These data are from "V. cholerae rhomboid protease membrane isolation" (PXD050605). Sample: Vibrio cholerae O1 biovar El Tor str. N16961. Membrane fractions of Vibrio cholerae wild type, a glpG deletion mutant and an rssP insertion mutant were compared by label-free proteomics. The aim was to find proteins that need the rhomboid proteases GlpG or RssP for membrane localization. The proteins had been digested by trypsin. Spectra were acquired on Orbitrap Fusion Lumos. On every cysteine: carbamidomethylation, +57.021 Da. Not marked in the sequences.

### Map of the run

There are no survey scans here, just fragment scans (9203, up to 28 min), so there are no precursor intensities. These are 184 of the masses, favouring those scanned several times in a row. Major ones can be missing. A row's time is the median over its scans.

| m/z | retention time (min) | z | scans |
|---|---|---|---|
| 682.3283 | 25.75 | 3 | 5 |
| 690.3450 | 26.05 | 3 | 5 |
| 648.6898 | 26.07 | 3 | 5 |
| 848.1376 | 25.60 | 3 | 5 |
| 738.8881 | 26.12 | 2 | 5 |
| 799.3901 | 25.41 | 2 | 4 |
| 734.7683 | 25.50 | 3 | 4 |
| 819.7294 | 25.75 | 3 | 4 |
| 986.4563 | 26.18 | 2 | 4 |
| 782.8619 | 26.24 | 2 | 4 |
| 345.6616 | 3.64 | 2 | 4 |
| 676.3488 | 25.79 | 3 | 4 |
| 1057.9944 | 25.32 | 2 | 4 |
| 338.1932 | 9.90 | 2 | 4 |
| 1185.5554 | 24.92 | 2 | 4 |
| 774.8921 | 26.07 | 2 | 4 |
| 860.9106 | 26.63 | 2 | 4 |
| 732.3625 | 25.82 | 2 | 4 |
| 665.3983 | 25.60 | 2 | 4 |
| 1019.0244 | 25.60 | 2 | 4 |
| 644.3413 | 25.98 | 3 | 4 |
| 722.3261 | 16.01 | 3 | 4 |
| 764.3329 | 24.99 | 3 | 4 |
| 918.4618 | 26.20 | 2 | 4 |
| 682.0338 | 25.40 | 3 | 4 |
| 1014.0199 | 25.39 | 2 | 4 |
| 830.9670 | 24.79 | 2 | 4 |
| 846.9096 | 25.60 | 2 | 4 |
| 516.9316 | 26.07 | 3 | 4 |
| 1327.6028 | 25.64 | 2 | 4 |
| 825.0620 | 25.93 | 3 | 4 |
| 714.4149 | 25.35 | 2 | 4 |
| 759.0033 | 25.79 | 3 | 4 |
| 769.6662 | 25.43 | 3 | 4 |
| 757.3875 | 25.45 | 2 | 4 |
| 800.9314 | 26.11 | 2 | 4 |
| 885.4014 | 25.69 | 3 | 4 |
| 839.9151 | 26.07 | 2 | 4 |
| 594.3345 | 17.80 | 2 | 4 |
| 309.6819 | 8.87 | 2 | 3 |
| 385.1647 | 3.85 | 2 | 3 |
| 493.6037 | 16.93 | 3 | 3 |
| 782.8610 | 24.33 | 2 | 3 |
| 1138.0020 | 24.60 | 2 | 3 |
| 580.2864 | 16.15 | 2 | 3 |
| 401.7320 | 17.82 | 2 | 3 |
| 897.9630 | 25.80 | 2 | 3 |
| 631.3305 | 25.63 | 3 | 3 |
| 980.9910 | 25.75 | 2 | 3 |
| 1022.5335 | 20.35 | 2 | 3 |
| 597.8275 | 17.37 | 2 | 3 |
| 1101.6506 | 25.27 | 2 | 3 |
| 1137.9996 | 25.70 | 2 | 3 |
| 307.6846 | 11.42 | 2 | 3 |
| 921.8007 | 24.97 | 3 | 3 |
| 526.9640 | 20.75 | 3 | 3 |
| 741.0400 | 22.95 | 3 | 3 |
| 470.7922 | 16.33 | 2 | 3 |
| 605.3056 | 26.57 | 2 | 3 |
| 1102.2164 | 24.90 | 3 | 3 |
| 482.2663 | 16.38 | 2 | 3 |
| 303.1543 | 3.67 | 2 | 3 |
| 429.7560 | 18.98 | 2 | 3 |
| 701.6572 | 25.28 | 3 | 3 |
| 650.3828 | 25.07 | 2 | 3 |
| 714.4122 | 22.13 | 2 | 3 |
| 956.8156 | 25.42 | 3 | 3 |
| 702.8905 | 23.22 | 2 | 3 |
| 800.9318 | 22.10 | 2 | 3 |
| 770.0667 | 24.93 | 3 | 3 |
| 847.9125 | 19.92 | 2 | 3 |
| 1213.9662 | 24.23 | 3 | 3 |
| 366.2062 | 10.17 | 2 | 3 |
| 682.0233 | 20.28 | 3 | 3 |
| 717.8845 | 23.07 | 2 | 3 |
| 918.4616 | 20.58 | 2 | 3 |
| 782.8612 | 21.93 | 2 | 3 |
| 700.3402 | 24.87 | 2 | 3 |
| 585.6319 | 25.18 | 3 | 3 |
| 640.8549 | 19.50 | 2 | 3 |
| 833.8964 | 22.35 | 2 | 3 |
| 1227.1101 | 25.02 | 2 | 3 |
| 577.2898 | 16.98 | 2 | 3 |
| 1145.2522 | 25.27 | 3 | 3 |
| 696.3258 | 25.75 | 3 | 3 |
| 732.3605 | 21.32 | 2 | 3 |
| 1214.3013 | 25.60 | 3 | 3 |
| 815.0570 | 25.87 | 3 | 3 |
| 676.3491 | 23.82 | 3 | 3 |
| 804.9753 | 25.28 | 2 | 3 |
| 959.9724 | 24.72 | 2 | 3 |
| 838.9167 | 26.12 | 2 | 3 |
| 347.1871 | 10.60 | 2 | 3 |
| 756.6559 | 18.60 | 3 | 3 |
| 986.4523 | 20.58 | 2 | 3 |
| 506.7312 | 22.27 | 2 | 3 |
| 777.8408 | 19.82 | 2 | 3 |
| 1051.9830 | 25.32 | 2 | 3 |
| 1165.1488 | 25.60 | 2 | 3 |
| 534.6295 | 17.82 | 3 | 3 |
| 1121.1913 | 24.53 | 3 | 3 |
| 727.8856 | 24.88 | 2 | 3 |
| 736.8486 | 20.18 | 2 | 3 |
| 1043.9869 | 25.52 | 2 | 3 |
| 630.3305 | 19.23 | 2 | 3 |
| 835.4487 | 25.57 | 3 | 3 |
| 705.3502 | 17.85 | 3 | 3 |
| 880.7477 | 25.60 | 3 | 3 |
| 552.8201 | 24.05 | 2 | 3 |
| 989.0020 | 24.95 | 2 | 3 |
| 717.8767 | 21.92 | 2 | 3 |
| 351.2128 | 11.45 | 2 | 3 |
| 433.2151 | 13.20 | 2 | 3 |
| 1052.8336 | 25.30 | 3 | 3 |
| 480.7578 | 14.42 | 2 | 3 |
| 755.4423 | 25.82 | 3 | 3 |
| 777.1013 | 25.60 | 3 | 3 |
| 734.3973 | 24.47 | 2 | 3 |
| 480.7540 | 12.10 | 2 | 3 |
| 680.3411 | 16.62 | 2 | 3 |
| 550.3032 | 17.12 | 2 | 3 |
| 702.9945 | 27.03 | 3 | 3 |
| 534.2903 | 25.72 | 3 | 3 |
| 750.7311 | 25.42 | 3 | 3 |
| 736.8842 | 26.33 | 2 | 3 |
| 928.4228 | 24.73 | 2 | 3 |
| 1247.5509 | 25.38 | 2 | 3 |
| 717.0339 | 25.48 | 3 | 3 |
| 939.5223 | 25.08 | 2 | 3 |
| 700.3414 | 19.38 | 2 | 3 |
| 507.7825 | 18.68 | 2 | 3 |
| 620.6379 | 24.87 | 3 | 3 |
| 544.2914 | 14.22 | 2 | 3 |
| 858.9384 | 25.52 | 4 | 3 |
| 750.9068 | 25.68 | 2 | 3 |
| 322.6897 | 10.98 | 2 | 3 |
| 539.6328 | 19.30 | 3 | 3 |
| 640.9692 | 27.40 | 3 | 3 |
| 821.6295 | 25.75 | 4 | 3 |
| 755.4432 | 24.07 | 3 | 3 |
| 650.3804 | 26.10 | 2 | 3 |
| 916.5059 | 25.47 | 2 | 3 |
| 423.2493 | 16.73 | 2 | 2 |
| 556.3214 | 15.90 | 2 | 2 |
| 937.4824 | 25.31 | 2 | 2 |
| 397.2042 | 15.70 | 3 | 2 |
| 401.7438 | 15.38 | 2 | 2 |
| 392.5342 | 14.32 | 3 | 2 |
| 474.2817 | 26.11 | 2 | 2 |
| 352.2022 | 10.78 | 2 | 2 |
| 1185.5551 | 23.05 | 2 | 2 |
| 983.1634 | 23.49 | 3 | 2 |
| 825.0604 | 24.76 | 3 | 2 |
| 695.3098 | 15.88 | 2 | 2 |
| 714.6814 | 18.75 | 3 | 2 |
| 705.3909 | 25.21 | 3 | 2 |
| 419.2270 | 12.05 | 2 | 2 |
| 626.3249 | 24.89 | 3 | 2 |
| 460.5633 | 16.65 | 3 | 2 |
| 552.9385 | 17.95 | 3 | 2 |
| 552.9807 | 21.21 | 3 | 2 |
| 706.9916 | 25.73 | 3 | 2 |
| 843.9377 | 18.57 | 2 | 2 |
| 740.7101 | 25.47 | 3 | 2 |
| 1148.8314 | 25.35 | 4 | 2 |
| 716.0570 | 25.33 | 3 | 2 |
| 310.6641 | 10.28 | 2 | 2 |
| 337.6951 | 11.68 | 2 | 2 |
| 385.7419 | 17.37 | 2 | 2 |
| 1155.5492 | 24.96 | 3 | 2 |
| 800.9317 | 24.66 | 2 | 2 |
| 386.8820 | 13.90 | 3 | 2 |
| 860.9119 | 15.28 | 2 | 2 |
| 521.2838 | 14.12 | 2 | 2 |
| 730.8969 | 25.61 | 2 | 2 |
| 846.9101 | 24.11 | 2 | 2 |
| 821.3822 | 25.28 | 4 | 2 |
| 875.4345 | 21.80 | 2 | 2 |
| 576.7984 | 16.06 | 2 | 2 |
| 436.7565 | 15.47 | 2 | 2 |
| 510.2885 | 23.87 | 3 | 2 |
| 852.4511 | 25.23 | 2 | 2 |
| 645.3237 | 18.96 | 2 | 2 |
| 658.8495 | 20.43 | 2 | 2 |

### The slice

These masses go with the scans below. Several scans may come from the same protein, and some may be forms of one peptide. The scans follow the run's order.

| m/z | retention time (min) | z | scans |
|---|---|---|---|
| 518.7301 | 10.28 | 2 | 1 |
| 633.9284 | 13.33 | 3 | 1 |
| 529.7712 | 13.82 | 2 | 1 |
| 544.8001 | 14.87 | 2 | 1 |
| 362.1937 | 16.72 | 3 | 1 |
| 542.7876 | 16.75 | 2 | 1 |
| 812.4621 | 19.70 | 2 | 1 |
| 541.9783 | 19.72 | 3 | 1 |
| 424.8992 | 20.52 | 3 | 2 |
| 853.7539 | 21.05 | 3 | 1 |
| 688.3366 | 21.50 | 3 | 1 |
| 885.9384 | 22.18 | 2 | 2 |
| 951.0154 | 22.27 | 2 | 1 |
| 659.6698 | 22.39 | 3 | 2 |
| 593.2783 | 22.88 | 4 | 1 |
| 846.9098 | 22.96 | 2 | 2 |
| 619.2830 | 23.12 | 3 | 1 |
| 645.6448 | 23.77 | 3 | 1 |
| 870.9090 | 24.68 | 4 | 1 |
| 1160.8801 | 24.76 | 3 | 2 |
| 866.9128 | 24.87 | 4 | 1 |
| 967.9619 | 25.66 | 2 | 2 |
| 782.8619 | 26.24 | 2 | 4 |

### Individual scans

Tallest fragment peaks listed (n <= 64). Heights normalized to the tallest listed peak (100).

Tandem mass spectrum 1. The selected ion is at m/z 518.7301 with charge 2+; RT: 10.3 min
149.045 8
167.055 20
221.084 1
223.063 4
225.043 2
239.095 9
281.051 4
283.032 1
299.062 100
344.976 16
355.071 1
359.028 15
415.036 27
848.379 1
Potential peptides:
1. STEEQASER | 60%
2. other | 40%
Protein: DUF3466 family protein (VC_1485, Q9KRZ8), if the peptide is right
Marked peaks:
m/z 848.379: y7+

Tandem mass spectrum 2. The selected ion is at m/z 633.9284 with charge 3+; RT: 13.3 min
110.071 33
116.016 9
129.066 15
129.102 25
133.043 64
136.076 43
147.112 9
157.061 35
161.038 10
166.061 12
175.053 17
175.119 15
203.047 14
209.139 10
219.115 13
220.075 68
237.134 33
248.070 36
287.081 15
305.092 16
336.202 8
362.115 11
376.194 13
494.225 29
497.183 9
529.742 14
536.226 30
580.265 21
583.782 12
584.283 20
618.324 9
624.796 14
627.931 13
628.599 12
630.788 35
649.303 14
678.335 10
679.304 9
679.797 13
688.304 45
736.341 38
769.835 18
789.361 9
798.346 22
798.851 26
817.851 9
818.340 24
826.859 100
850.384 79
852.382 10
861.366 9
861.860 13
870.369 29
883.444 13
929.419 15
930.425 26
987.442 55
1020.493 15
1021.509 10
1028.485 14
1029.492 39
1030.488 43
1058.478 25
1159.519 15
Potential peptides:
1. CSGGYDTTAHNSLCSNR | 99%
Protein: DUF3466 family protein (VC_1485, Q9KRZ8)
Marked peaks:
m/z 110.071: immonium H
m/z 133.043: a1+
m/z 136.076: immonium Y
m/z 175.119: y1+
m/z 220.075: a2+
m/z 248.070: b2+
m/z 287.081: b3-H2O+
m/z 305.092: b3+
m/z 362.115: b4+
m/z 376.194: y3+
m/z 494.225: y8++
m/z 529.742: y9++
m/z 536.226: y4+
m/z 580.265: y10++
m/z 627.931: precursor-H2O+++
m/z 630.788: y11++
m/z 649.303: y5+
m/z 679.304: y12-H2O++
m/z 679.797: y12-NH3++
m/z 688.304: y12++
m/z 736.341: y6+
m/z 769.835: y13++
m/z 798.346: y14++
m/z 798.851: y14++ isotope
m/z 817.851: y15-H2O++
m/z 818.340: y15-NH3++
m/z 826.859: y15++
m/z 850.384: y7+
m/z 861.366: y16-H2O++
m/z 861.860: y16-NH3++
m/z 870.369: y16++
m/z 987.442: y8+
m/z 1058.478: y9+
m/z 1159.519: y10+

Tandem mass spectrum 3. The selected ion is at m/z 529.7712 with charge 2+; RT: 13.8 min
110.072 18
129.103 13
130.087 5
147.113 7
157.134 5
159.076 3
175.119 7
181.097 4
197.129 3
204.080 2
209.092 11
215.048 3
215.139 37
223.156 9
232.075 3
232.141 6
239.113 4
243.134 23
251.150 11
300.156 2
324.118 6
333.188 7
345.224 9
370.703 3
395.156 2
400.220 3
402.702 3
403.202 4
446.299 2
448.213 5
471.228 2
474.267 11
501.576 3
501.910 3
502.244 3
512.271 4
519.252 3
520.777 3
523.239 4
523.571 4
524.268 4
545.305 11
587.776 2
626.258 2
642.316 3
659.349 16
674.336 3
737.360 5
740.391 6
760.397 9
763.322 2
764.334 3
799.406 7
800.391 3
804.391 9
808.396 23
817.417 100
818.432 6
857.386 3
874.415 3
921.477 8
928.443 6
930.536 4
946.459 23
Potential peptides:
1. HLAAEGTGFR | 90%
Protein: Transcriptional regulator, AraC/XylS family (VC_1076, Q9KT29)
Marked peaks:
m/z 110.072: immonium H
m/z 175.119: y1+
m/z 223.156: a2+
m/z 251.150: b2+
m/z 737.360: b8+
m/z 808.396: y8+
m/z 921.477: y9+
Likely co-fragmented peptide: LEGTNAELGR/2 at m/z 530.27, with y2+ 232.141, b2+ 243.134, b3+ 300.156, y3+ 345.224, y4+ 474.267, y5+ 545.305, y6+ 659.349, y7+ 760.397, y8+ 817.417, y9+ 946.459

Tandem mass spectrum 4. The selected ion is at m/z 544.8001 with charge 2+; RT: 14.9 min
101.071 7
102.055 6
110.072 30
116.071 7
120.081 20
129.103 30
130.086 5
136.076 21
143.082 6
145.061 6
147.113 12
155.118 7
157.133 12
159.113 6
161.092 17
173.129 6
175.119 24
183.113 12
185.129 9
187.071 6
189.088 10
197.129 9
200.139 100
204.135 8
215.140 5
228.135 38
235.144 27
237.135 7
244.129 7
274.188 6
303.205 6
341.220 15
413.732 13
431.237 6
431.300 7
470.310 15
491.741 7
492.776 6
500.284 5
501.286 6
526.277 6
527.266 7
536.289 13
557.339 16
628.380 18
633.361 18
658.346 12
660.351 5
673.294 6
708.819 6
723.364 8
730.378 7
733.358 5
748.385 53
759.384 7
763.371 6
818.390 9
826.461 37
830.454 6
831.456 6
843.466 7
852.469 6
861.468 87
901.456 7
Potential peptides:
1. NLLDSDKVGK | 99%
Protein: Outer membrane protein U (ompU, P0C6Q6)
Marked peaks:
m/z 129.103: y1-H2O+
m/z 130.086: y1-NH3+
m/z 147.113: y1+
m/z 200.139: a2+
m/z 204.135: y2+
m/z 228.135: b2+
m/z 244.129: internal-DK
m/z 303.205: y3+
m/z 341.220: b3+
m/z 431.237: y8++
m/z 431.300: y4+
m/z 536.289: precursor-NH3++
m/z 633.361: y6+
m/z 730.378: y7-H2O+
m/z 748.385: y7+
m/z 843.466: y8-H2O+
m/z 861.468: y8+

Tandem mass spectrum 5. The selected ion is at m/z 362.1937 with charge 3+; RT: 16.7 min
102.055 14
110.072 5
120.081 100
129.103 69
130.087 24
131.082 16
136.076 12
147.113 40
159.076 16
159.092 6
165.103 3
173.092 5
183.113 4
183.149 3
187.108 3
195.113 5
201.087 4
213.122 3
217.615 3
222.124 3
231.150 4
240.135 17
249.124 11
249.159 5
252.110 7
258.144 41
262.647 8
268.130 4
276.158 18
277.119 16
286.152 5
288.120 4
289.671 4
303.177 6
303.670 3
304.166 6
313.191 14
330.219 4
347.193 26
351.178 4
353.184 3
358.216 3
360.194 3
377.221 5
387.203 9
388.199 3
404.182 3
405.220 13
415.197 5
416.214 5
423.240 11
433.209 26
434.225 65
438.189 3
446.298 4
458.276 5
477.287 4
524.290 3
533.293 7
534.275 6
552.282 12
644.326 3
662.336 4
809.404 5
Potential peptides:
1. FKFEVSAEK | 99%
Protein: Uncharacterized protein (VC_A0919, Q9KL30)
Marked peaks:
m/z 102.055: immonium E
m/z 120.081: immonium F
m/z 129.103: y1-H2O+
m/z 130.087: y1-NH3+
m/z 131.082: internal-SA-CO
m/z 147.113: y1+
m/z 159.076: internal-SA
m/z 173.092: internal-AE-CO
m/z 187.108: internal-VS
m/z 201.087: internal-AE
m/z 217.615: y4++
m/z 249.124: internal-FE-CO
m/z 258.144: y2-H2O+
m/z 268.130: b4-NH3++
m/z 276.158: y2+
m/z 277.119: internal-FE
m/z 288.120: internal-SAE
m/z 347.193: y3+
m/z 416.214: y4-H2O+
m/z 423.240: b3+
m/z 434.225: y4+
m/z 524.290: a4+
m/z 533.293: y5+
m/z 534.275: b4-H2O+
m/z 552.282: b4+
m/z 644.326: y6-H2O+
m/z 662.336: y6+

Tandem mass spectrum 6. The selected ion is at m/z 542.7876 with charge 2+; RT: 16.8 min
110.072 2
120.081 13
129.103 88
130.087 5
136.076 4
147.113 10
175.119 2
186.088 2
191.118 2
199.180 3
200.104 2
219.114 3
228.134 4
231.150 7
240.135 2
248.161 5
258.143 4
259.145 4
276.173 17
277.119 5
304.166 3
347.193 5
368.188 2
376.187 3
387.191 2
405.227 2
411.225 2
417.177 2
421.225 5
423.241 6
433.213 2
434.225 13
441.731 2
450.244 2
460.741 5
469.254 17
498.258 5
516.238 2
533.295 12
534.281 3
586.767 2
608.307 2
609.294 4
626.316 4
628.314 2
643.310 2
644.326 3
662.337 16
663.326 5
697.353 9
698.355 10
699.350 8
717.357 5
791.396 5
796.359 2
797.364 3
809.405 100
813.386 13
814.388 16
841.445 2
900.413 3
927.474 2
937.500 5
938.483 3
The same neutral mass as scan 5, in a different charge state and at about the same time. Recurring here: that scan's b3+, y1+, y3+, y4+, y5+ and y6+.
Potential peptides:
1. FKFEVSAEK | 99%
Protein: Uncharacterized protein (VC_A0919, Q9KL30)
Marked peaks:
m/z 120.081: immonium F
m/z 129.103: y1-H2O+
m/z 130.087: y1-NH3+
m/z 147.113: y1+
m/z 258.143: y2-H2O+
m/z 259.145: b2-NH3+
m/z 276.173: b2+
m/z 277.119: internal-FE
m/z 347.193: y3+
m/z 376.187: internal-FEV
m/z 387.191: internal-EVSA
m/z 405.227: b3-H2O+
m/z 423.241: b3+
m/z 434.225: y4+
m/z 460.741: y8-NH3++
m/z 469.254: y8++
m/z 533.295: y5+
m/z 644.326: y6-H2O+
m/z 662.337: y6+
m/z 937.500: y8+
Likely co-fragmented peptide: ANERIDNIAQSYTK/3 at m/z 541.61, with b2+ 186.088, y2+ 248.161, y3+ 411.225, y4+ 498.258, y5+ 626.316, y6+ 697.353, b7+ 813.386

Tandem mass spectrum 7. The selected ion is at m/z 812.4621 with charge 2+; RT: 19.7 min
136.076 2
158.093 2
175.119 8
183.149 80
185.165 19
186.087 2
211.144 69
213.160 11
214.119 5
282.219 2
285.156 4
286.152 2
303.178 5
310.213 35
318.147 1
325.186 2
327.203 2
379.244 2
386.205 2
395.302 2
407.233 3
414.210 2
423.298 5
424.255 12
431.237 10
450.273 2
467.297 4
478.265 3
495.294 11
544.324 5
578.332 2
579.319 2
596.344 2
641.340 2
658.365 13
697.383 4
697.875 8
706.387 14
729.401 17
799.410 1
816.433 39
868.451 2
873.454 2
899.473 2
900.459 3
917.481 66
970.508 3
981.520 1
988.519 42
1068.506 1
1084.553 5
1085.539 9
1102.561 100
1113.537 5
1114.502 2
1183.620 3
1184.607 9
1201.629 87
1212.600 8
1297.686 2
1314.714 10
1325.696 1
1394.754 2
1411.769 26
Potential peptides:
1. LVPIVNATSANIQQR | 99%
Protein: DUF3466 family protein (VC_1485, Q9KRZ8)
Marked peaks:
m/z 158.093: y1-NH3+
m/z 175.119: y1+
m/z 183.149: internal-PI-CO
m/z 185.165: a2+
m/z 186.087: internal-NA
m/z 211.144: internal-PI
m/z 213.160: b2+
m/z 214.119: internal-VN
m/z 282.219: a3+
m/z 285.156: internal-VNA
m/z 286.152: y2-NH3+
m/z 303.178: y2+
m/z 310.213: b3+
m/z 327.203: internal-IVN
m/z 386.205: internal-VNAT
m/z 395.302: a4+
m/z 414.210: y3-NH3+
m/z 423.298: b4+
m/z 424.255: internal-PIVN
m/z 431.237: y3+
m/z 495.294: internal-PIVNA
m/z 544.324: y4+
m/z 596.344: internal-PIVNAT
m/z 641.340: y5-NH3+
m/z 658.365: y5+
m/z 697.383: y13-H2O++
m/z 697.875: y13-NH3++
m/z 706.387: y13++
m/z 729.401: y6+
m/z 799.410: y7-NH3+
m/z 816.433: y7+
m/z 899.473: y8-H2O+
m/z 900.459: y8-NH3+
m/z 917.481: y8+
m/z 970.508: y9-H2O+
m/z 988.519: y9+
m/z 1084.553: y10-H2O+
m/z 1085.539: y10-NH3+
m/z 1102.561: y10+
m/z 1183.620: y11-H2O+
m/z 1184.607: y11-NH3+
m/z 1201.629: y11+
m/z 1297.686: y12-NH3+
m/z 1314.714: y12+
m/z 1411.769: y13+

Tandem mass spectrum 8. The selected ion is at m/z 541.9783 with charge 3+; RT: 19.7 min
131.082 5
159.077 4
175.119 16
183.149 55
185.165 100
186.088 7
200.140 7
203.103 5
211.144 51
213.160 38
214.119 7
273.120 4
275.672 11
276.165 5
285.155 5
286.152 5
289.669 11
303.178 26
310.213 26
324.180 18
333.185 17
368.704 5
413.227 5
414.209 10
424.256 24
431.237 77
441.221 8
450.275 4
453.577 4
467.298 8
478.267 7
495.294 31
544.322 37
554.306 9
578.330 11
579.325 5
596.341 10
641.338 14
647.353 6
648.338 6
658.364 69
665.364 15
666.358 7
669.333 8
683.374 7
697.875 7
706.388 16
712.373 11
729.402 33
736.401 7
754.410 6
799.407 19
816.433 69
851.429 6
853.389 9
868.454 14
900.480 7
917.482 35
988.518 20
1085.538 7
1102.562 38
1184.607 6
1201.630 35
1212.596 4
Same neutral mass as scan 7, at another charge and at about the same time. Shared peaks include scan 7's y5+, y6+, y7+, y8+, y9+, y10+, y11+ and y13++.
Potential peptides:
1. LVPIVNATSANIQQR | 99%
Protein: DUF3466 family protein (VC_1485, Q9KRZ8)
Marked peaks:
m/z 131.082: internal-SA-CO
m/z 159.077: internal-SA
m/z 175.119: y1+
m/z 183.149: internal-PI-CO
m/z 185.165: a2+
m/z 186.088: internal-NA
m/z 211.144: internal-PI
m/z 213.160: b2+
m/z 214.119: internal-VN
m/z 273.120: internal-SAN
m/z 285.155: internal-VNA
m/z 286.152: y2-NH3+
m/z 303.178: y2+
m/z 310.213: b3+
m/z 413.227: y3-H2O+
m/z 414.209: y3-NH3+
m/z 424.256: internal-PIVN
m/z 431.237: y3+
m/z 495.294: internal-PIVNA
m/z 544.322: y4+
m/z 596.341: internal-PIVNAT
m/z 641.338: y5-NH3+
m/z 658.364: y5+
m/z 697.875: y13-NH3++
m/z 706.388: y13++
m/z 712.373: y6-NH3+
m/z 729.402: y6+
m/z 799.407: y7-NH3+
m/z 816.433: y7+
m/z 917.482: y8+
m/z 988.518: y9+
m/z 1085.538: y10-NH3+
m/z 1102.562: y10+
m/z 1184.607: y11-NH3+
m/z 1201.630: y11+

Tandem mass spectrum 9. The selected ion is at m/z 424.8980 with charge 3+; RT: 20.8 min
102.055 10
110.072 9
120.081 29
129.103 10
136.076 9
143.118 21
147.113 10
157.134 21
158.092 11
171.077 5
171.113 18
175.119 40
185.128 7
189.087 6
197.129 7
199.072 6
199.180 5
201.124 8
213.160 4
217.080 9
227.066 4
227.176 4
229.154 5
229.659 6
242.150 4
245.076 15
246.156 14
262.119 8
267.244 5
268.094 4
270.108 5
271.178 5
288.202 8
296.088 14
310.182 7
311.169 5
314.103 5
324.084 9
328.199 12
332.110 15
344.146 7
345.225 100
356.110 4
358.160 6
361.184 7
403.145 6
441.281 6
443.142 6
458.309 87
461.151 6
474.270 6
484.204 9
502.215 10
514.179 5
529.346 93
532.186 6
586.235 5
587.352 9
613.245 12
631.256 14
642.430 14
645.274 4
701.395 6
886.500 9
Potential peptides:
1. VASEDELAIGLR | 99%
Protein: Outer membrane protein U (ompU, P0C6Q6)
Marked peaks:
m/z 102.055: immonium E
m/z 143.118: a2+
m/z 157.134: internal-LA-CO
m/z 158.092: y1-NH3+
m/z 171.113: b2+
m/z 175.119: y1+
m/z 185.128: internal-LA
m/z 227.066: internal-ED-H2O
m/z 229.659: y4++
m/z 242.150: internal-AIG
m/z 245.076: internal-ED
m/z 271.178: y2-NH3+
m/z 288.202: y2+
m/z 328.199: y3-NH3+
m/z 332.110: internal-SED
m/z 345.225: y3+
m/z 358.160: internal-DEL
m/z 403.145: internal-ASED
m/z 441.281: y4-NH3+
m/z 458.309: y4+
m/z 461.151: internal-SEDE
m/z 484.204: b5-H2O+
m/z 502.215: b5+
m/z 529.346: y5+
m/z 613.245: b6-H2O+
m/z 631.256: b6+
m/z 642.430: y6+
m/z 886.500: y8+

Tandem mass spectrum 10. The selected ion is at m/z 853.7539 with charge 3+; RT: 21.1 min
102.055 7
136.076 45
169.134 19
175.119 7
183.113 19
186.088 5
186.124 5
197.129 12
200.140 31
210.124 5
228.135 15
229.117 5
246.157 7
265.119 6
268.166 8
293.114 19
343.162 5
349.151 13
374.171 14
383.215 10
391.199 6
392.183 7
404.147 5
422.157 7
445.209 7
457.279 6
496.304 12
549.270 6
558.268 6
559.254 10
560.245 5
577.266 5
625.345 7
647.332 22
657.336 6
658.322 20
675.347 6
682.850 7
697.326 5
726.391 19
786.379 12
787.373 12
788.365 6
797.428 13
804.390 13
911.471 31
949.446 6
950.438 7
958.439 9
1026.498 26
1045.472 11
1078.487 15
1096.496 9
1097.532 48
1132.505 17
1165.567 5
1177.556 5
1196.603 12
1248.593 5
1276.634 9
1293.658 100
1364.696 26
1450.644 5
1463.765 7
Potential peptides:
1. QVYANVEYEVAPVADNATELHAR | 99%
Protein: Uncharacterized protein (VC_A0919, Q9KL30)
Marked peaks:
m/z 102.055: immonium E
m/z 136.076: immonium Y
m/z 169.134: internal-PV-CO
m/z 175.119: y1+
m/z 186.088: internal-AN
m/z 197.129: internal-PV
m/z 200.140: a2+
m/z 210.124: b2-H2O+
m/z 228.135: b2+
m/z 229.117: internal-VE
m/z 246.157: y2+
m/z 265.119: internal-EY-CO
m/z 268.166: internal-VAP
m/z 293.114: internal-EY
m/z 343.162: internal-NVE
m/z 349.151: internal-YAN
m/z 374.171: b3-NH3+
m/z 383.215: y3+
m/z 391.199: b3+
m/z 392.183: internal-VEY
m/z 404.147: internal-EYE-H2O
m/z 422.157: internal-EYE
m/z 445.209: b4-NH3+
m/z 496.304: y4+
m/z 549.270: y10++
m/z 558.268: b5-H2O+
m/z 559.254: b5-NH3+
m/z 625.345: y5+
m/z 647.332: y12++
m/z 657.336: b6-H2O+
m/z 658.322: b6-NH3+
m/z 675.347: b6+
m/z 682.850: y13++
m/z 726.391: y6+
m/z 786.379: b7-H2O+
m/z 797.428: y7+
m/z 804.390: b7+
m/z 911.471: y8+
m/z 949.446: b8-H2O+
m/z 1026.498: y9+
m/z 1078.487: b9-H2O+
m/z 1096.496: b9+
m/z 1097.532: y10+
m/z 1177.556: b10-H2O+
m/z 1196.603: y11+
m/z 1248.593: b11-H2O+
m/z 1276.634: y12-NH3+
m/z 1293.658: y12+
m/z 1364.696: y13+
m/z 1463.765: y14+
Likely co-fragmented peptide: GSLGGGFSSGGFSGGSFSR/2 at m/z 854.38, with y7+ 697.326, y10+ 958.439, y11+ 1045.472, y12+ 1132.505, y16+ 1450.644

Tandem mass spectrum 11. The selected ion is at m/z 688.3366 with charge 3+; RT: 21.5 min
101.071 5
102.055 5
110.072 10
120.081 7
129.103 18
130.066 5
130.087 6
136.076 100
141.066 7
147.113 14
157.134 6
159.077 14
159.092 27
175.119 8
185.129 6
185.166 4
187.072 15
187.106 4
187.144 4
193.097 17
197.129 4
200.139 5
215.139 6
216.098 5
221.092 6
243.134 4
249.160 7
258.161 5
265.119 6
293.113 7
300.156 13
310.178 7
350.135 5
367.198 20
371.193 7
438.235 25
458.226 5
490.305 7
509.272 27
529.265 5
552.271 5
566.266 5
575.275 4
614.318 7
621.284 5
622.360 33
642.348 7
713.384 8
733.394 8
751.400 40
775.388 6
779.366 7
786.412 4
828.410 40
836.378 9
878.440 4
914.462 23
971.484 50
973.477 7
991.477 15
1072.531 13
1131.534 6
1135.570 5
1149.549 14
Potential peptides:
1. GELAKDVDYTGYELAAGYK | 99%
Protein: Outer membrane protein U (ompU, P0C6Q6)
Marked peaks:
m/z 102.055: immonium E
m/z 129.103: y1-H2O+
m/z 130.087: y1-NH3+
m/z 136.076: immonium Y
m/z 147.113: y1+
m/z 157.134: internal-LA-CO
m/z 159.077: a2+
m/z 185.129: internal-LA
m/z 187.072: b2+
m/z 193.097: internal-GY-CO
m/z 200.139: internal-AK
m/z 215.139: internal-EL-CO
m/z 221.092: internal-GY
m/z 243.134: internal-EL
m/z 265.119: internal-YT
m/z 293.113: internal-YE
m/z 300.156: b3+
m/z 310.178: y2+
m/z 350.135: internal-GYE
m/z 367.198: y3+
m/z 371.193: b4+
m/z 438.235: y4+
m/z 458.226: internal-KDVD
m/z 509.272: y5+
m/z 566.266: b11-H2O++
m/z 575.275: b11++
m/z 614.318: b6+
m/z 622.360: y6+
m/z 713.384: b7+
m/z 733.394: y7-H2O+
m/z 751.400: y7+
m/z 828.410: b8+
m/z 914.462: y8+
m/z 971.484: y9+
m/z 991.477: b9+
m/z 1072.531: y10+
m/z 1131.534: b11-H2O+
m/z 1149.549: b11+

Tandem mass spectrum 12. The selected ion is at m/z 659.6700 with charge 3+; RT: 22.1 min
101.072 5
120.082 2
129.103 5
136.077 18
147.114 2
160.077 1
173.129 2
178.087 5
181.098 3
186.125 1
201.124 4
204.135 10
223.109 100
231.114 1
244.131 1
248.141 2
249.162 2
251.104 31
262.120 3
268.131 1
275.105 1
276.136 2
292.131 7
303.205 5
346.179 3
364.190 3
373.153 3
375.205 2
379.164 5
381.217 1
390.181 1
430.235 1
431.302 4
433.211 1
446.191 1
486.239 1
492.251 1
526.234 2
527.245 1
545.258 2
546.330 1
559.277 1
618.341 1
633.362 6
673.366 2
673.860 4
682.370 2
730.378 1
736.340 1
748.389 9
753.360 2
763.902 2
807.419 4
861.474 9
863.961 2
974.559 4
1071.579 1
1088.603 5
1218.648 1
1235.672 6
Compared with scan 4, this peptide measures about 888.40 Da heavier. The peaks in common include that scan's y1+, y2+, y3+, y4+, y6+, y7+ and y8+.
Potential peptides:
1. SYISYQFNLLDSDKVGK | 99%
Protein: Outer membrane protein U (ompU, P0C6Q6)
Marked peaks:
m/z 101.072: immonium Q
m/z 120.082: immonium F
m/z 129.103: y1-H2O+
m/z 136.077: immonium Y
m/z 147.114: y1+
m/z 173.129: internal-IS-CO
m/z 186.125: y2-H2O+
m/z 201.124: internal-IS
m/z 204.135: y2+
m/z 223.109: a2+
m/z 244.131: internal-DK
m/z 248.141: internal-QF-CO
m/z 251.104: b2+
m/z 262.120: internal-FN
m/z 276.136: internal-QF
m/z 292.131: internal-YQ
m/z 303.205: y3+
m/z 346.179: b3-H2O+
m/z 364.190: b3+
m/z 375.205: internal-FNL
m/z 379.164: internal-SYQ
m/z 390.181: internal-QFN
m/z 430.235: internal-SDKV
m/z 431.302: y4+
m/z 433.211: b4-H2O+
m/z 446.191: internal-DSDK
m/z 492.251: internal-ISYQ
m/z 526.234: internal-SYQF
m/z 546.330: y5+
m/z 618.341: y11++
m/z 633.362: y6+
m/z 673.366: y12-H2O++
m/z 673.860: y12-NH3++
m/z 682.370: y12++
m/z 730.378: y7-H2O+
m/z 748.389: y7+
m/z 763.902: y13++
m/z 807.419: y14++
m/z 861.474: y8+
m/z 863.961: y15++
m/z 974.559: y9+
m/z 1071.579: y10-NH3+
m/z 1088.603: y10+
m/z 1218.648: y11-NH3+
m/z 1235.672: y11+

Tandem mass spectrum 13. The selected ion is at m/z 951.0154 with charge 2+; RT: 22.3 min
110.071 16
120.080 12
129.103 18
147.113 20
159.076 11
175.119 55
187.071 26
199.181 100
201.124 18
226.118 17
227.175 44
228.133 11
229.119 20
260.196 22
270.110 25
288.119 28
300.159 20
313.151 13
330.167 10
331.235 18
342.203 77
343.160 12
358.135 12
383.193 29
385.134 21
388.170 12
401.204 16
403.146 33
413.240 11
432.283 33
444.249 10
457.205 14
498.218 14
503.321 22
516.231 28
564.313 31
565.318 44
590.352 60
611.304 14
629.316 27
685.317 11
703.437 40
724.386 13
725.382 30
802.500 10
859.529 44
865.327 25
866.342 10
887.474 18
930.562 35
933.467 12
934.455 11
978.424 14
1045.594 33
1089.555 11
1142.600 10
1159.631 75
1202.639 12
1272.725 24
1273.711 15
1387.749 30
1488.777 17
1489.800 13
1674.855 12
Potential peptides:
1. IIDATDINDAGVISATALK | 99%
Protein: DUF3466 family protein (VC_1485, Q9KRZ8)
Marked peaks:
m/z 129.103: y1-H2O+
m/z 147.113: y1+
m/z 159.076: internal-SA
m/z 187.071: internal-DA
m/z 199.181: a2+
m/z 201.124: internal-IS
m/z 227.175: b2+
m/z 228.133: internal-IN
m/z 229.119: internal-ID
m/z 260.196: y2+
m/z 270.110: internal-DAT-H2O
m/z 288.119: internal-DAT
m/z 300.159: internal-IDA
m/z 330.167: internal-TDI
m/z 331.235: y3+
m/z 342.203: b3+
m/z 343.160: internal-DIN
m/z 358.135: internal-NDAG
m/z 401.204: internal-IDAT
m/z 403.146: internal-DATD
m/z 413.240: b4+
m/z 432.283: y4+
m/z 503.321: y5+
m/z 590.352: y6+
m/z 611.304: b6-H2O+
m/z 629.316: b6+
m/z 703.437: y7+
m/z 724.386: b7-H2O+
m/z 802.500: y8+
m/z 859.529: y9+
m/z 930.562: y10+
m/z 1045.594: y11+
m/z 1142.600: y12-NH3+
m/z 1159.631: y12+
m/z 1272.725: y13+
m/z 1387.749: y14+
m/z 1488.777: y15+
m/z 1674.855: y17+

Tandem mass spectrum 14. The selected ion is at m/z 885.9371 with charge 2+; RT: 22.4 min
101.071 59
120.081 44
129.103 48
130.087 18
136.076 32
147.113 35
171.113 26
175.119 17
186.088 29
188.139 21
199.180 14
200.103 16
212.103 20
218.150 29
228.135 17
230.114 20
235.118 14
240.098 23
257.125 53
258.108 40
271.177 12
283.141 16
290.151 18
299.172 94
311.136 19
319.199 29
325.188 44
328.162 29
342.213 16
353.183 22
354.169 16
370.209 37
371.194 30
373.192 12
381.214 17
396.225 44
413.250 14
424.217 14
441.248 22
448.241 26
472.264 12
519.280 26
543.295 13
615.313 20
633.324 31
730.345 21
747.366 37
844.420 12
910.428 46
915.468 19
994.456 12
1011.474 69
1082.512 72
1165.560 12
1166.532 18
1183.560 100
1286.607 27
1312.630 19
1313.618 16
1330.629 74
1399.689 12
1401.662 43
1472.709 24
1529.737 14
Potential peptides:
1. LGQAAFTATYNNAETAK | 99%
Protein: Outer membrane protein U (ompU, P0C6Q6)
Marked peaks:
m/z 101.071: immonium Q
m/z 120.081: immonium F
m/z 129.103: y1-H2O+
m/z 130.087: y1-NH3+
m/z 136.076: immonium Y
m/z 147.113: y1+
m/z 171.113: b2+
m/z 186.088: internal-GQ
m/z 200.103: internal-QA
m/z 218.150: y2+
m/z 257.125: internal-GQA
m/z 271.177: a3+
m/z 290.151: internal-AAF
m/z 299.172: b3+
m/z 319.199: y3+
m/z 328.162: internal-GQAA
m/z 342.213: a4+
m/z 353.183: b4-NH3+
m/z 370.209: b4+
m/z 413.250: a5+
m/z 424.217: b5-NH3+
m/z 441.248: b5+
m/z 448.241: y4+
m/z 519.280: y5+
m/z 615.313: y6-H2O+
m/z 633.324: y6+
m/z 730.345: y7-NH3+
m/z 747.366: y7+
m/z 844.420: b9-NH3+
m/z 910.428: y8+
m/z 994.456: y9-NH3+
m/z 1011.474: y9+
m/z 1082.512: y10+
m/z 1165.560: y11-H2O+
m/z 1166.532: y11-NH3+
m/z 1183.560: y11+
m/z 1312.630: y12-H2O+
m/z 1330.629: y12+
m/z 1401.662: y13+
m/z 1472.709: y14+

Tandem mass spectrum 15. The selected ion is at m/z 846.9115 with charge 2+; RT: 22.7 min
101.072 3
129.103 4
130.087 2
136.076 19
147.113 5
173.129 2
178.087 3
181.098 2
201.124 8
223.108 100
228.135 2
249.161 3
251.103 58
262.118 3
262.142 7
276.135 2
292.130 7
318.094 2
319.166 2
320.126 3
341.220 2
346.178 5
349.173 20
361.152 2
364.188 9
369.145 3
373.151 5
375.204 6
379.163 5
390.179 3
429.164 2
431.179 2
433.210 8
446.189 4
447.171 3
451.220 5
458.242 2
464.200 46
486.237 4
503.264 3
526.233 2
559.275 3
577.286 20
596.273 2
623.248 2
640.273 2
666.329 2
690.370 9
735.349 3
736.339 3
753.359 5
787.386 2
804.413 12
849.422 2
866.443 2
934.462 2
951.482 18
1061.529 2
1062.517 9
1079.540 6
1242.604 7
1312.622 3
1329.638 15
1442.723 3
Relative to scan 12, this peptide measures about 284.18 Da lighter. Recurring here: that scan's b2+, b3+ and y1+. Moved by the same mass: that scan's y6+ to 349.173 (y3+ here), y7+ to 464.200 (y4+ here), y8+ to 577.286 (y5+ here), y9+ to 690.370 (y6+ here), y10+ to 804.413 (y7+ here).
Potential peptides:
1. SYISYQFNLLDSDK | 99%
Protein: Outer membrane protein U (ompU, P0C6Q6)
Marked peaks:
m/z 101.072: immonium Q
m/z 129.103: y1-H2O+
m/z 130.087: y1-NH3+
m/z 136.076: immonium Y
m/z 147.113: y1+
m/z 173.129: internal-IS-CO
m/z 201.124: internal-IS
m/z 223.108: a2+
m/z 228.135: internal-NL
m/z 251.103: b2+
m/z 262.118: internal-FN
m/z 262.142: y2+
m/z 276.135: internal-QF
m/z 292.130: internal-YQ
m/z 318.094: internal-DSD
m/z 341.220: internal-NLL
m/z 346.178: b3-H2O+
m/z 349.173: y3+
m/z 361.152: internal-SYQ-H2O
m/z 364.188: b3+
m/z 375.204: internal-FNL
m/z 379.163: internal-SYQ
m/z 390.179: internal-QFN
m/z 431.179: internal-LDSD
m/z 433.210: b4-H2O+
m/z 446.189: y4-H2O+
m/z 447.171: y4-NH3+
m/z 451.220: b4+
m/z 464.200: y4+
m/z 503.264: internal-QFNL
m/z 526.233: internal-SYQF
m/z 559.275: y5-H2O+
m/z 577.286: y5+
m/z 596.273: b5-H2O+
m/z 690.370: y6+
m/z 787.386: y7-NH3+
m/z 804.413: y7+
m/z 934.462: y8-NH3+
m/z 951.482: y8+
m/z 1061.529: y9-H2O+
m/z 1062.517: y9-NH3+
m/z 1079.540: y9+
m/z 1242.604: y10+
m/z 1312.622: y11-NH3+
m/z 1329.638: y11+
m/z 1442.723: y12+

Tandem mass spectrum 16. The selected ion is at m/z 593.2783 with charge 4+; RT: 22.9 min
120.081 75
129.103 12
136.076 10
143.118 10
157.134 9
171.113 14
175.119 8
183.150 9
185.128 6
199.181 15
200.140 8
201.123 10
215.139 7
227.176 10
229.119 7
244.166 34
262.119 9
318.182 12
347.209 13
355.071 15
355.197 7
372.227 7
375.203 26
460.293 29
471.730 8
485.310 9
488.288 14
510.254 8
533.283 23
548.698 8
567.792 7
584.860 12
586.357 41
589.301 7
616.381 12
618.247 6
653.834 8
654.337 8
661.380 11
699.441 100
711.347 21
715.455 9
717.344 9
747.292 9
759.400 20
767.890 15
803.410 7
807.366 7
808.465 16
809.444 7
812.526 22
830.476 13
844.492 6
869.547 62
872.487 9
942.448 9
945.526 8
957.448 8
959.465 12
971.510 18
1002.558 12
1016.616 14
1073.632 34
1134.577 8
Potential peptides:
1. ETSADNFAIDATYYFKPNFR | 90%
Protein: Outer membrane protein U (ompU, P0C6Q6)
Marked peaks:
m/z 120.081: immonium F
m/z 136.076: immonium Y
m/z 175.119: y1+
m/z 533.283: y4+
m/z 567.792: y8++
m/z 653.834: y10++
m/z 654.337: y10++ isotope
m/z 661.380: y5+
m/z 711.347: y11++
m/z 747.292: b7-H2O+
m/z 767.890: y12++
m/z 803.410: y13++
m/z 971.510: y7+
m/z 1134.577: y8+
Likely co-fragmented peptide: LGFGIITLQPK/2 at m/z 593.86, with b2+ 171.113, y2+ 244.166, b3+ 318.182, y3+ 372.227, b4+ 375.203, y4+ 485.310, b5+ 488.288, y5+ 586.357, y6+ 699.441, y7+ 812.526, y8+ 869.547, y9+ 1016.616, y10+ 1073.632

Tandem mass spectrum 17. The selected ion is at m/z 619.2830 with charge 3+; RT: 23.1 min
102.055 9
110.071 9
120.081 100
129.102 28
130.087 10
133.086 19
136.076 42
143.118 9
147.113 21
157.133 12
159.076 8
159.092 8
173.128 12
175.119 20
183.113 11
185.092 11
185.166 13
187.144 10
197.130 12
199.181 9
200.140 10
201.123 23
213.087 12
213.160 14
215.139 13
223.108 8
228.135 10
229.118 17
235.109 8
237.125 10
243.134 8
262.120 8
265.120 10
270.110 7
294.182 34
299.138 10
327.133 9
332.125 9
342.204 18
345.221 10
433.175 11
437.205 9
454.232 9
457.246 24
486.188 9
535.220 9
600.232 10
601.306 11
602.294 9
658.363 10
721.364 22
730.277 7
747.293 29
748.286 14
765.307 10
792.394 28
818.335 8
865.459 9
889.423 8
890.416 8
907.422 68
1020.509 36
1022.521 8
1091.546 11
Potential peptides:
1. ETSADNFAIDATYYFK | 99%
Protein: Outer membrane protein U (ompU, P0C6Q6)
Marked peaks:
m/z 102.055: a1+
m/z 120.081: immonium F
m/z 129.102: y1-H2O+
m/z 130.087: y1-NH3+
m/z 136.076: immonium Y
m/z 147.113: y1+
m/z 159.076: internal-SA
m/z 201.123: internal-ID-CO
m/z 213.087: b2-H2O+
m/z 229.118: internal-ID
m/z 237.125: internal-TY-CO
m/z 262.120: internal-NF
m/z 265.120: internal-TY
m/z 294.182: y2+
m/z 299.138: internal-YY-CO
m/z 327.133: internal-YY
m/z 457.246: y3+
m/z 486.188: b5-H2O+
m/z 600.232: b6-H2O+
m/z 721.364: y5+
m/z 747.293: b7-H2O+
m/z 748.286: b7-NH3+
m/z 765.307: b7+
m/z 792.394: y6+
m/z 818.335: b8-H2O+
m/z 907.422: y7+
m/z 1020.509: y8+
m/z 1091.546: y9+

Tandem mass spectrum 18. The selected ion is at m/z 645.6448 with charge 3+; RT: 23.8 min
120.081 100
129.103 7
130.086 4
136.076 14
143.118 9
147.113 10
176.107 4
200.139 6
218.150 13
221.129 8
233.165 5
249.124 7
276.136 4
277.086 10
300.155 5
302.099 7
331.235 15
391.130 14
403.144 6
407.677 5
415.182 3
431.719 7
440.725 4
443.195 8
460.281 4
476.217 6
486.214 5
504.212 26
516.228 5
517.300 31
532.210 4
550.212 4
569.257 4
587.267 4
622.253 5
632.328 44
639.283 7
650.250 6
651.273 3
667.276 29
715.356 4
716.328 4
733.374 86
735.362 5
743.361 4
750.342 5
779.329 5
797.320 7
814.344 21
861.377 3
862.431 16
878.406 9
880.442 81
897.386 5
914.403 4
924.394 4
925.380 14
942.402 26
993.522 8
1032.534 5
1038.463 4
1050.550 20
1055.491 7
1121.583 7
Potential peptides:
1. M(+15.99)ENLYFAGLFTDGELAK | 99%
Protein: Outer membrane protein U (ompU, P0C6Q6)
Marked peaks:
m/z 120.081: immonium F
m/z 129.103: y1-H2O+
m/z 130.086: y1-NH3+
m/z 136.076: immonium Y
m/z 147.113: y1+
m/z 200.139: y2-H2O+
m/z 218.150: y2+
m/z 221.129: internal-FT-CO
m/z 249.124: internal-FT
m/z 276.136: internal-FAG
m/z 277.086: b2+
m/z 300.155: internal-GEL
m/z 302.099: internal-DGE
m/z 331.235: y3+
m/z 391.130: b3+
m/z 403.144: internal-TDGE
m/z 415.182: internal-DGEL
m/z 431.719: y8-H2O++
m/z 440.725: y8++
m/z 460.281: y4+
m/z 476.217: a4+
m/z 504.212: b4+
m/z 517.300: y5+
m/z 632.328: y6+
m/z 639.283: a5+
m/z 650.250: b5-NH3+
m/z 667.276: b5+
m/z 715.356: y7-H2O+
m/z 733.374: y7+
m/z 750.342: b6-CH4SO+
m/z 797.320: b6-NH3+
m/z 814.344: b6+
m/z 862.431: y8-H2O+
m/z 878.406: b8-CH4SO+
m/z 880.442: y8+
m/z 914.403: a8+
m/z 924.394: b8-H2O+
m/z 925.380: b8-NH3+
m/z 942.402: b8+
m/z 993.522: y9+
m/z 1032.534: y10-H2O+
m/z 1038.463: b9-NH3+
m/z 1050.550: y10+
m/z 1055.491: b9+
m/z 1121.583: y11+

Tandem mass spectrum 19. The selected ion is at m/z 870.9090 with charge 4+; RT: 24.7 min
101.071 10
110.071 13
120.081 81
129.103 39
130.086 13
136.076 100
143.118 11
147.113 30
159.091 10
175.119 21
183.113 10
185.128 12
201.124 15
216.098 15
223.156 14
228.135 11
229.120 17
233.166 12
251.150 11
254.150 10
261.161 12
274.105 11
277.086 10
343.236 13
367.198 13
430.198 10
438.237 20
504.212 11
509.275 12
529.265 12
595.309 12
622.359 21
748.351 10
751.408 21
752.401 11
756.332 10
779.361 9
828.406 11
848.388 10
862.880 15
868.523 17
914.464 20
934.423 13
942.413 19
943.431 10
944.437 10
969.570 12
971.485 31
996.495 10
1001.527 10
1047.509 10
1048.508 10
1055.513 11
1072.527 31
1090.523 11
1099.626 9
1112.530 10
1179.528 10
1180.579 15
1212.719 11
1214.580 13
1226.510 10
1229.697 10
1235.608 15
Compared with scan 18, this peptide measures about 1545.69 Da heavier. Shared peaks include scan 18's b2+, b4+, b8+ and y1+.
Potential peptides:
1. M(+15.99)ENLYFAGLFTDGELAKDVDYTGYELAAGYK | 90%
Protein: Outer membrane protein U (ompU, P0C6Q6)
Marked peaks:
m/z 120.081: immonium F
m/z 129.103: y1-H2O+
m/z 130.086: y1-NH3+
m/z 136.076: immonium Y
m/z 147.113: y1+
m/z 185.128: internal-LA
m/z 228.135: internal-NL
m/z 233.166: internal-LF-CO
m/z 261.161: internal-LF
m/z 274.105: internal-TDG
m/z 277.086: b2+
m/z 367.198: y3+
m/z 438.237: y4+
m/z 504.212: b4+
m/z 509.275: y5+
m/z 622.359: y6+
m/z 751.408: y7+
m/z 914.464: y8+
m/z 942.413: b8+
m/z 971.485: y9+
m/z 1055.513: y10-NH3+
m/z 1072.527: y10+
m/z 1235.608: y11+
Likely co-fragmented peptide: SGAVDVIVVDSVAALTPK/2 at m/z 871.00, with b3+ 216.098, b5+ 430.198, b6+ 529.265, y12+ 1212.719

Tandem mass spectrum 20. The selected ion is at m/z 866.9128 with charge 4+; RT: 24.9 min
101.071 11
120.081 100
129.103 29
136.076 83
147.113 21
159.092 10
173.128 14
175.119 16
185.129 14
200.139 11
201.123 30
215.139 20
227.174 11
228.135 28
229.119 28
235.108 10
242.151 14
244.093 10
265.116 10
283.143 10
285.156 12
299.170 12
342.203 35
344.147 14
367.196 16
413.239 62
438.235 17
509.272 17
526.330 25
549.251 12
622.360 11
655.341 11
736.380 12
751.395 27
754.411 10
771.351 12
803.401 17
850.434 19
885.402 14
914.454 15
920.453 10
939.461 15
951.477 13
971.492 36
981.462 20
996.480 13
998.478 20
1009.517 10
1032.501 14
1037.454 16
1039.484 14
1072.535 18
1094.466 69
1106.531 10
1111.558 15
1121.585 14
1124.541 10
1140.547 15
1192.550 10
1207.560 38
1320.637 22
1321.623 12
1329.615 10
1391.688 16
Relative to scan 19, this peptide measures about 15.98 Da lighter. The peaks in common include scan 19's y3+, y4+, y5+, y6+, y7+, y8+, y9+ and y10+.
Potential peptides:
1. MENLYFAGLFTDGELAKDVDYTGYELAAGYK | 90%
Protein: Outer membrane protein U (ompU, P0C6Q6)
Marked peaks:
m/z 120.081: immonium F
m/z 129.103: y1-H2O+
m/z 136.076: immonium Y
m/z 147.113: y1+
m/z 242.151: internal-AGL
m/z 367.196: y3+
m/z 438.235: y4+
m/z 509.272: y5+
m/z 622.360: y6+
m/z 751.395: y7+
m/z 914.454: y8+
m/z 971.492: y9+
m/z 1039.484: b9+
m/z 1072.535: y10+
m/z 1106.531: b20-H2O++
Likely co-fragmented peptide: DIIAILGMDELSEADK/2 at m/z 866.94, with b2+ 229.119, b3+ 342.203, b4+ 413.239, y5+ 549.251, y10+ 1094.466, y12+ 1320.637

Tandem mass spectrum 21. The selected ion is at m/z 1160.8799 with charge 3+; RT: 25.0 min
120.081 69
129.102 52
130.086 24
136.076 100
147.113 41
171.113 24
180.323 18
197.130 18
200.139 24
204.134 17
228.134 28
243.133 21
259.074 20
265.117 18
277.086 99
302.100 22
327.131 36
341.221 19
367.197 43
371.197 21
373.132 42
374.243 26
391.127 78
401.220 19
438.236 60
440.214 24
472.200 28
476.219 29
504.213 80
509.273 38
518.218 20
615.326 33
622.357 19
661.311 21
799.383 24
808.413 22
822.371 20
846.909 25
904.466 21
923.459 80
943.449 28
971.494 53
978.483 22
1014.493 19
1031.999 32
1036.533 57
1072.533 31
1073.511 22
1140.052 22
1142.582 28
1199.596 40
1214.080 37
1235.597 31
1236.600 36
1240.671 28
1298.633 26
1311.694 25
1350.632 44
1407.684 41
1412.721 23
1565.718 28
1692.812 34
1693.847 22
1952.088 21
Same neutral mass as scan 19, at another charge and at about the same time. Recurring here: scan 19's y1+, y3+, y4+, y5+, y6+, y9+, y10+ and y11+.
Potential peptides:
1. M(+15.99)ENLYFAGLFTDGELAKDVDYTGYELAAGYK | 99%
Protein: Outer membrane protein U (ompU, P0C6Q6)
Marked peaks:
m/z 120.081: immonium F
m/z 129.102: y1-H2O+
m/z 130.086: y1-NH3+
m/z 136.076: immonium Y
m/z 147.113: y1+
m/z 171.113: internal-GL
m/z 200.139: internal-AK
m/z 228.134: internal-NL
m/z 243.133: internal-EL
m/z 259.074: b2-H2O+
m/z 265.117: internal-YT
m/z 277.086: b2+
m/z 302.100: internal-DGE
m/z 327.131: b3-CH4SO+
m/z 367.197: y3+
m/z 391.127: b3+
m/z 438.236: y4+
m/z 440.214: b4-CH4SO+
m/z 476.219: a4+
m/z 504.213: b4+
m/z 509.273: y5+
m/z 622.357: y6+
m/z 846.909: y15++
m/z 971.494: y9+
m/z 1031.999: y19++
m/z 1072.533: y10+
m/z 1140.052: y21++
m/z 1235.597: y11+
m/z 1236.600: y11+ isotope
m/z 1298.633: y24++
m/z 1350.632: y12+
m/z 1407.684: y26++
m/z 1692.812: y15+

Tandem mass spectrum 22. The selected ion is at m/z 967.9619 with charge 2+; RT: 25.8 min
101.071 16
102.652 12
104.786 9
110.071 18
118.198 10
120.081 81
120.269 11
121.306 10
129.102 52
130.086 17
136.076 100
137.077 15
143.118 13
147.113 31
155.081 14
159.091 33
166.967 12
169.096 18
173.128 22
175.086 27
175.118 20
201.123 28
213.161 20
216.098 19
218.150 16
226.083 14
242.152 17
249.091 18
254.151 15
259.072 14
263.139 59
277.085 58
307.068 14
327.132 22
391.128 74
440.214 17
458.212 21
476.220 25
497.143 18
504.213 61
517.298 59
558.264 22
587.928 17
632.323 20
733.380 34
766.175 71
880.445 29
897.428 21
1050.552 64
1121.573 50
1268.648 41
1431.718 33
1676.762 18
Same neutral mass as scan 18, in a different charge state, but 2 min later. Recurring here: that scan's y1+, y2+, y5+, y6+, y7+, y8+, y10+ and y11+.
Potential peptides:
1. M(+15.99)ENLYFAGLFTDGELAK | 99%
Protein: Outer membrane protein U (ompU, P0C6Q6)
Marked peaks:
m/z 120.081: immonium F
m/z 129.102: y1-H2O+
m/z 130.086: y1-NH3+
m/z 136.076: immonium Y
m/z 147.113: y1+
m/z 201.123: y2-NH3+
m/z 218.150: y2+
m/z 242.152: internal-AGL
m/z 249.091: a2+
m/z 259.072: b2-H2O+
m/z 277.085: b2+
m/z 327.132: b3-CH4SO+
m/z 391.128: b3+
m/z 440.214: b4-CH4SO+
m/z 476.220: a4+
m/z 504.213: b4+
m/z 517.298: y5+
m/z 632.323: y6+
m/z 733.380: y7+
m/z 880.445: y8+
m/z 1050.552: y10+
m/z 1121.573: y11+
m/z 1268.648: y12+
m/z 1431.718: y13+

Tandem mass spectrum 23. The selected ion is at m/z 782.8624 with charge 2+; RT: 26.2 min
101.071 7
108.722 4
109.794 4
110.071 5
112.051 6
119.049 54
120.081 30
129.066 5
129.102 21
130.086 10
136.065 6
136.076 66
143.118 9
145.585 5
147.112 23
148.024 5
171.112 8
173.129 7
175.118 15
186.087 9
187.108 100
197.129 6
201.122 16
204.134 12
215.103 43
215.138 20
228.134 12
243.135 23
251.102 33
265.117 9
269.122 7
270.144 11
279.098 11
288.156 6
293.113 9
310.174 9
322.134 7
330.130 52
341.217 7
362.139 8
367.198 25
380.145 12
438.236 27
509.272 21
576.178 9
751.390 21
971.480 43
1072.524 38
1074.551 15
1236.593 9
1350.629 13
Relative to scan 11, the neutral mass is about 498.28 Da lighter. Recurring here: that scan's y1+, y2+, y3+, y4+, y5+, y7+, y9+ and y10+. Moved by the same mass: that scan's b7+ to 215.103 (b2+ here), b8+ to 330.130 (b3+ here).
Potential peptides:
1. DVDYTGYELAAGYK | 99%
Protein: Outer membrane protein U (ompU, P0C6Q6)
Marked peaks:
m/z 101.071: internal-AG-CO
m/z 129.066: internal-AG
m/z 129.102: y1-H2O+
m/z 130.086: y1-NH3+
m/z 136.076: immonium Y
m/z 147.112: y1+
m/z 187.108: a2+
m/z 215.103: b2+
m/z 215.138: internal-EL-CO
m/z 243.135: internal-EL
m/z 251.102: internal-DY-CO
m/z 265.117: internal-YT
m/z 279.098: internal-DY
m/z 293.113: internal-YE
m/z 310.174: y2+
m/z 330.130: b3+
m/z 367.198: y3+
m/z 380.145: internal-DYT
m/z 438.236: y4+
m/z 509.272: y5+
m/z 751.390: y7+
m/z 971.480: y9+
m/z 1072.524: y10+
m/z 1350.629: y12+

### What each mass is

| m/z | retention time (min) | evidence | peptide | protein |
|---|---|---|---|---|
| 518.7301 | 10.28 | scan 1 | STEEQASER (uncertain) | DUF3466 family protein (Q9KRZ8), if the peptide is right |
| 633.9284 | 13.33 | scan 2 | CSGGYDTTAHNSLCSNR | DUF3466 family protein (Q9KRZ8) |
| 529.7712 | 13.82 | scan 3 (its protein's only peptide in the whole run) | HLAAEGTGFR | Transcriptional regulator, AraC/XylS family (Q9KT29) (rests on one peptide) |
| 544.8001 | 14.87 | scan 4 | NLLDSDKVGK | ompU |
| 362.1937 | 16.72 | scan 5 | FKFEVSAEK | Uncharacterized protein (Q9KL30) |
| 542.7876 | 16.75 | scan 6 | FKFEVSAEK | Uncharacterized protein (Q9KL30) |
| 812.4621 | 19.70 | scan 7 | LVPIVNATSANIQQR | DUF3466 family protein (Q9KRZ8) |
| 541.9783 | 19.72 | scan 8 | LVPIVNATSANIQQR | DUF3466 family protein (Q9KRZ8) |
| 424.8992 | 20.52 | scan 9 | VASEDELAIGLR | ompU |
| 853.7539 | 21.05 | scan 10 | QVYANVEYEVAPVADNATELHAR | Uncharacterized protein (Q9KL30) |
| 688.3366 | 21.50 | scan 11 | GELAKDVDYTGYELAAGYK | ompU |
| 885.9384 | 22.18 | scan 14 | LGQAAFTATYNNAETAK | ompU |
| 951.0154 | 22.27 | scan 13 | IIDATDINDAGVISATALK | DUF3466 family protein (Q9KRZ8) |
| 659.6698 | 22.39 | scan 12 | SYISYQFNLLDSDKVGK | ompU |
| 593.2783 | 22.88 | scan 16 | ETSADNFAIDATYYFKPNFR | ompU |
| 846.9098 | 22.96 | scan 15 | SYISYQFNLLDSDK | ompU |
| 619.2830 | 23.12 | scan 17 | ETSADNFAIDATYYFK | ompU |
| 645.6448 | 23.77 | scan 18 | M(+15.99)ENLYFAGLFTDGELAK | ompU |
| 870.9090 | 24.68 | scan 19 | M(+15.99)ENLYFAGLFTDGELAKDVDYTGYELAAGYK | ompU |
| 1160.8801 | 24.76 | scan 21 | M(+15.99)ENLYFAGLFTDGELAKDVDYTGYELAAGYK | ompU |
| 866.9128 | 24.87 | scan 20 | MENLYFAGLFTDGELAKDVDYTGYELAAGYK | ompU |
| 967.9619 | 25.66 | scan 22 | M(+15.99)ENLYFAGLFTDGELAK | ompU |
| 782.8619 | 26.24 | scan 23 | DVDYTGYELAAGYK | ompU |

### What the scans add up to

- Scans 2, 7, 8 and 13: 3 peptides of DUF3466 family protein (VC_1485, Q9KRZ8). These scans cover residues 476-511 and 520-534 of its 564 residues. Scan 1 may belong here too.
- Scans 4, 9, 11, 12, 14, 15, 16, 17, 18, 19, 20, 21, 22 and 23: 11 peptides of Outer membrane protein U (ompU, P0C6Q6). These scans cover residues 242-338 of its 341 residues.
- Scans 5, 6 and 10: 2 peptides of Uncharacterized protein (VC_A0919, Q9KL30). These scans cover residues 57-88 of its 100 residues.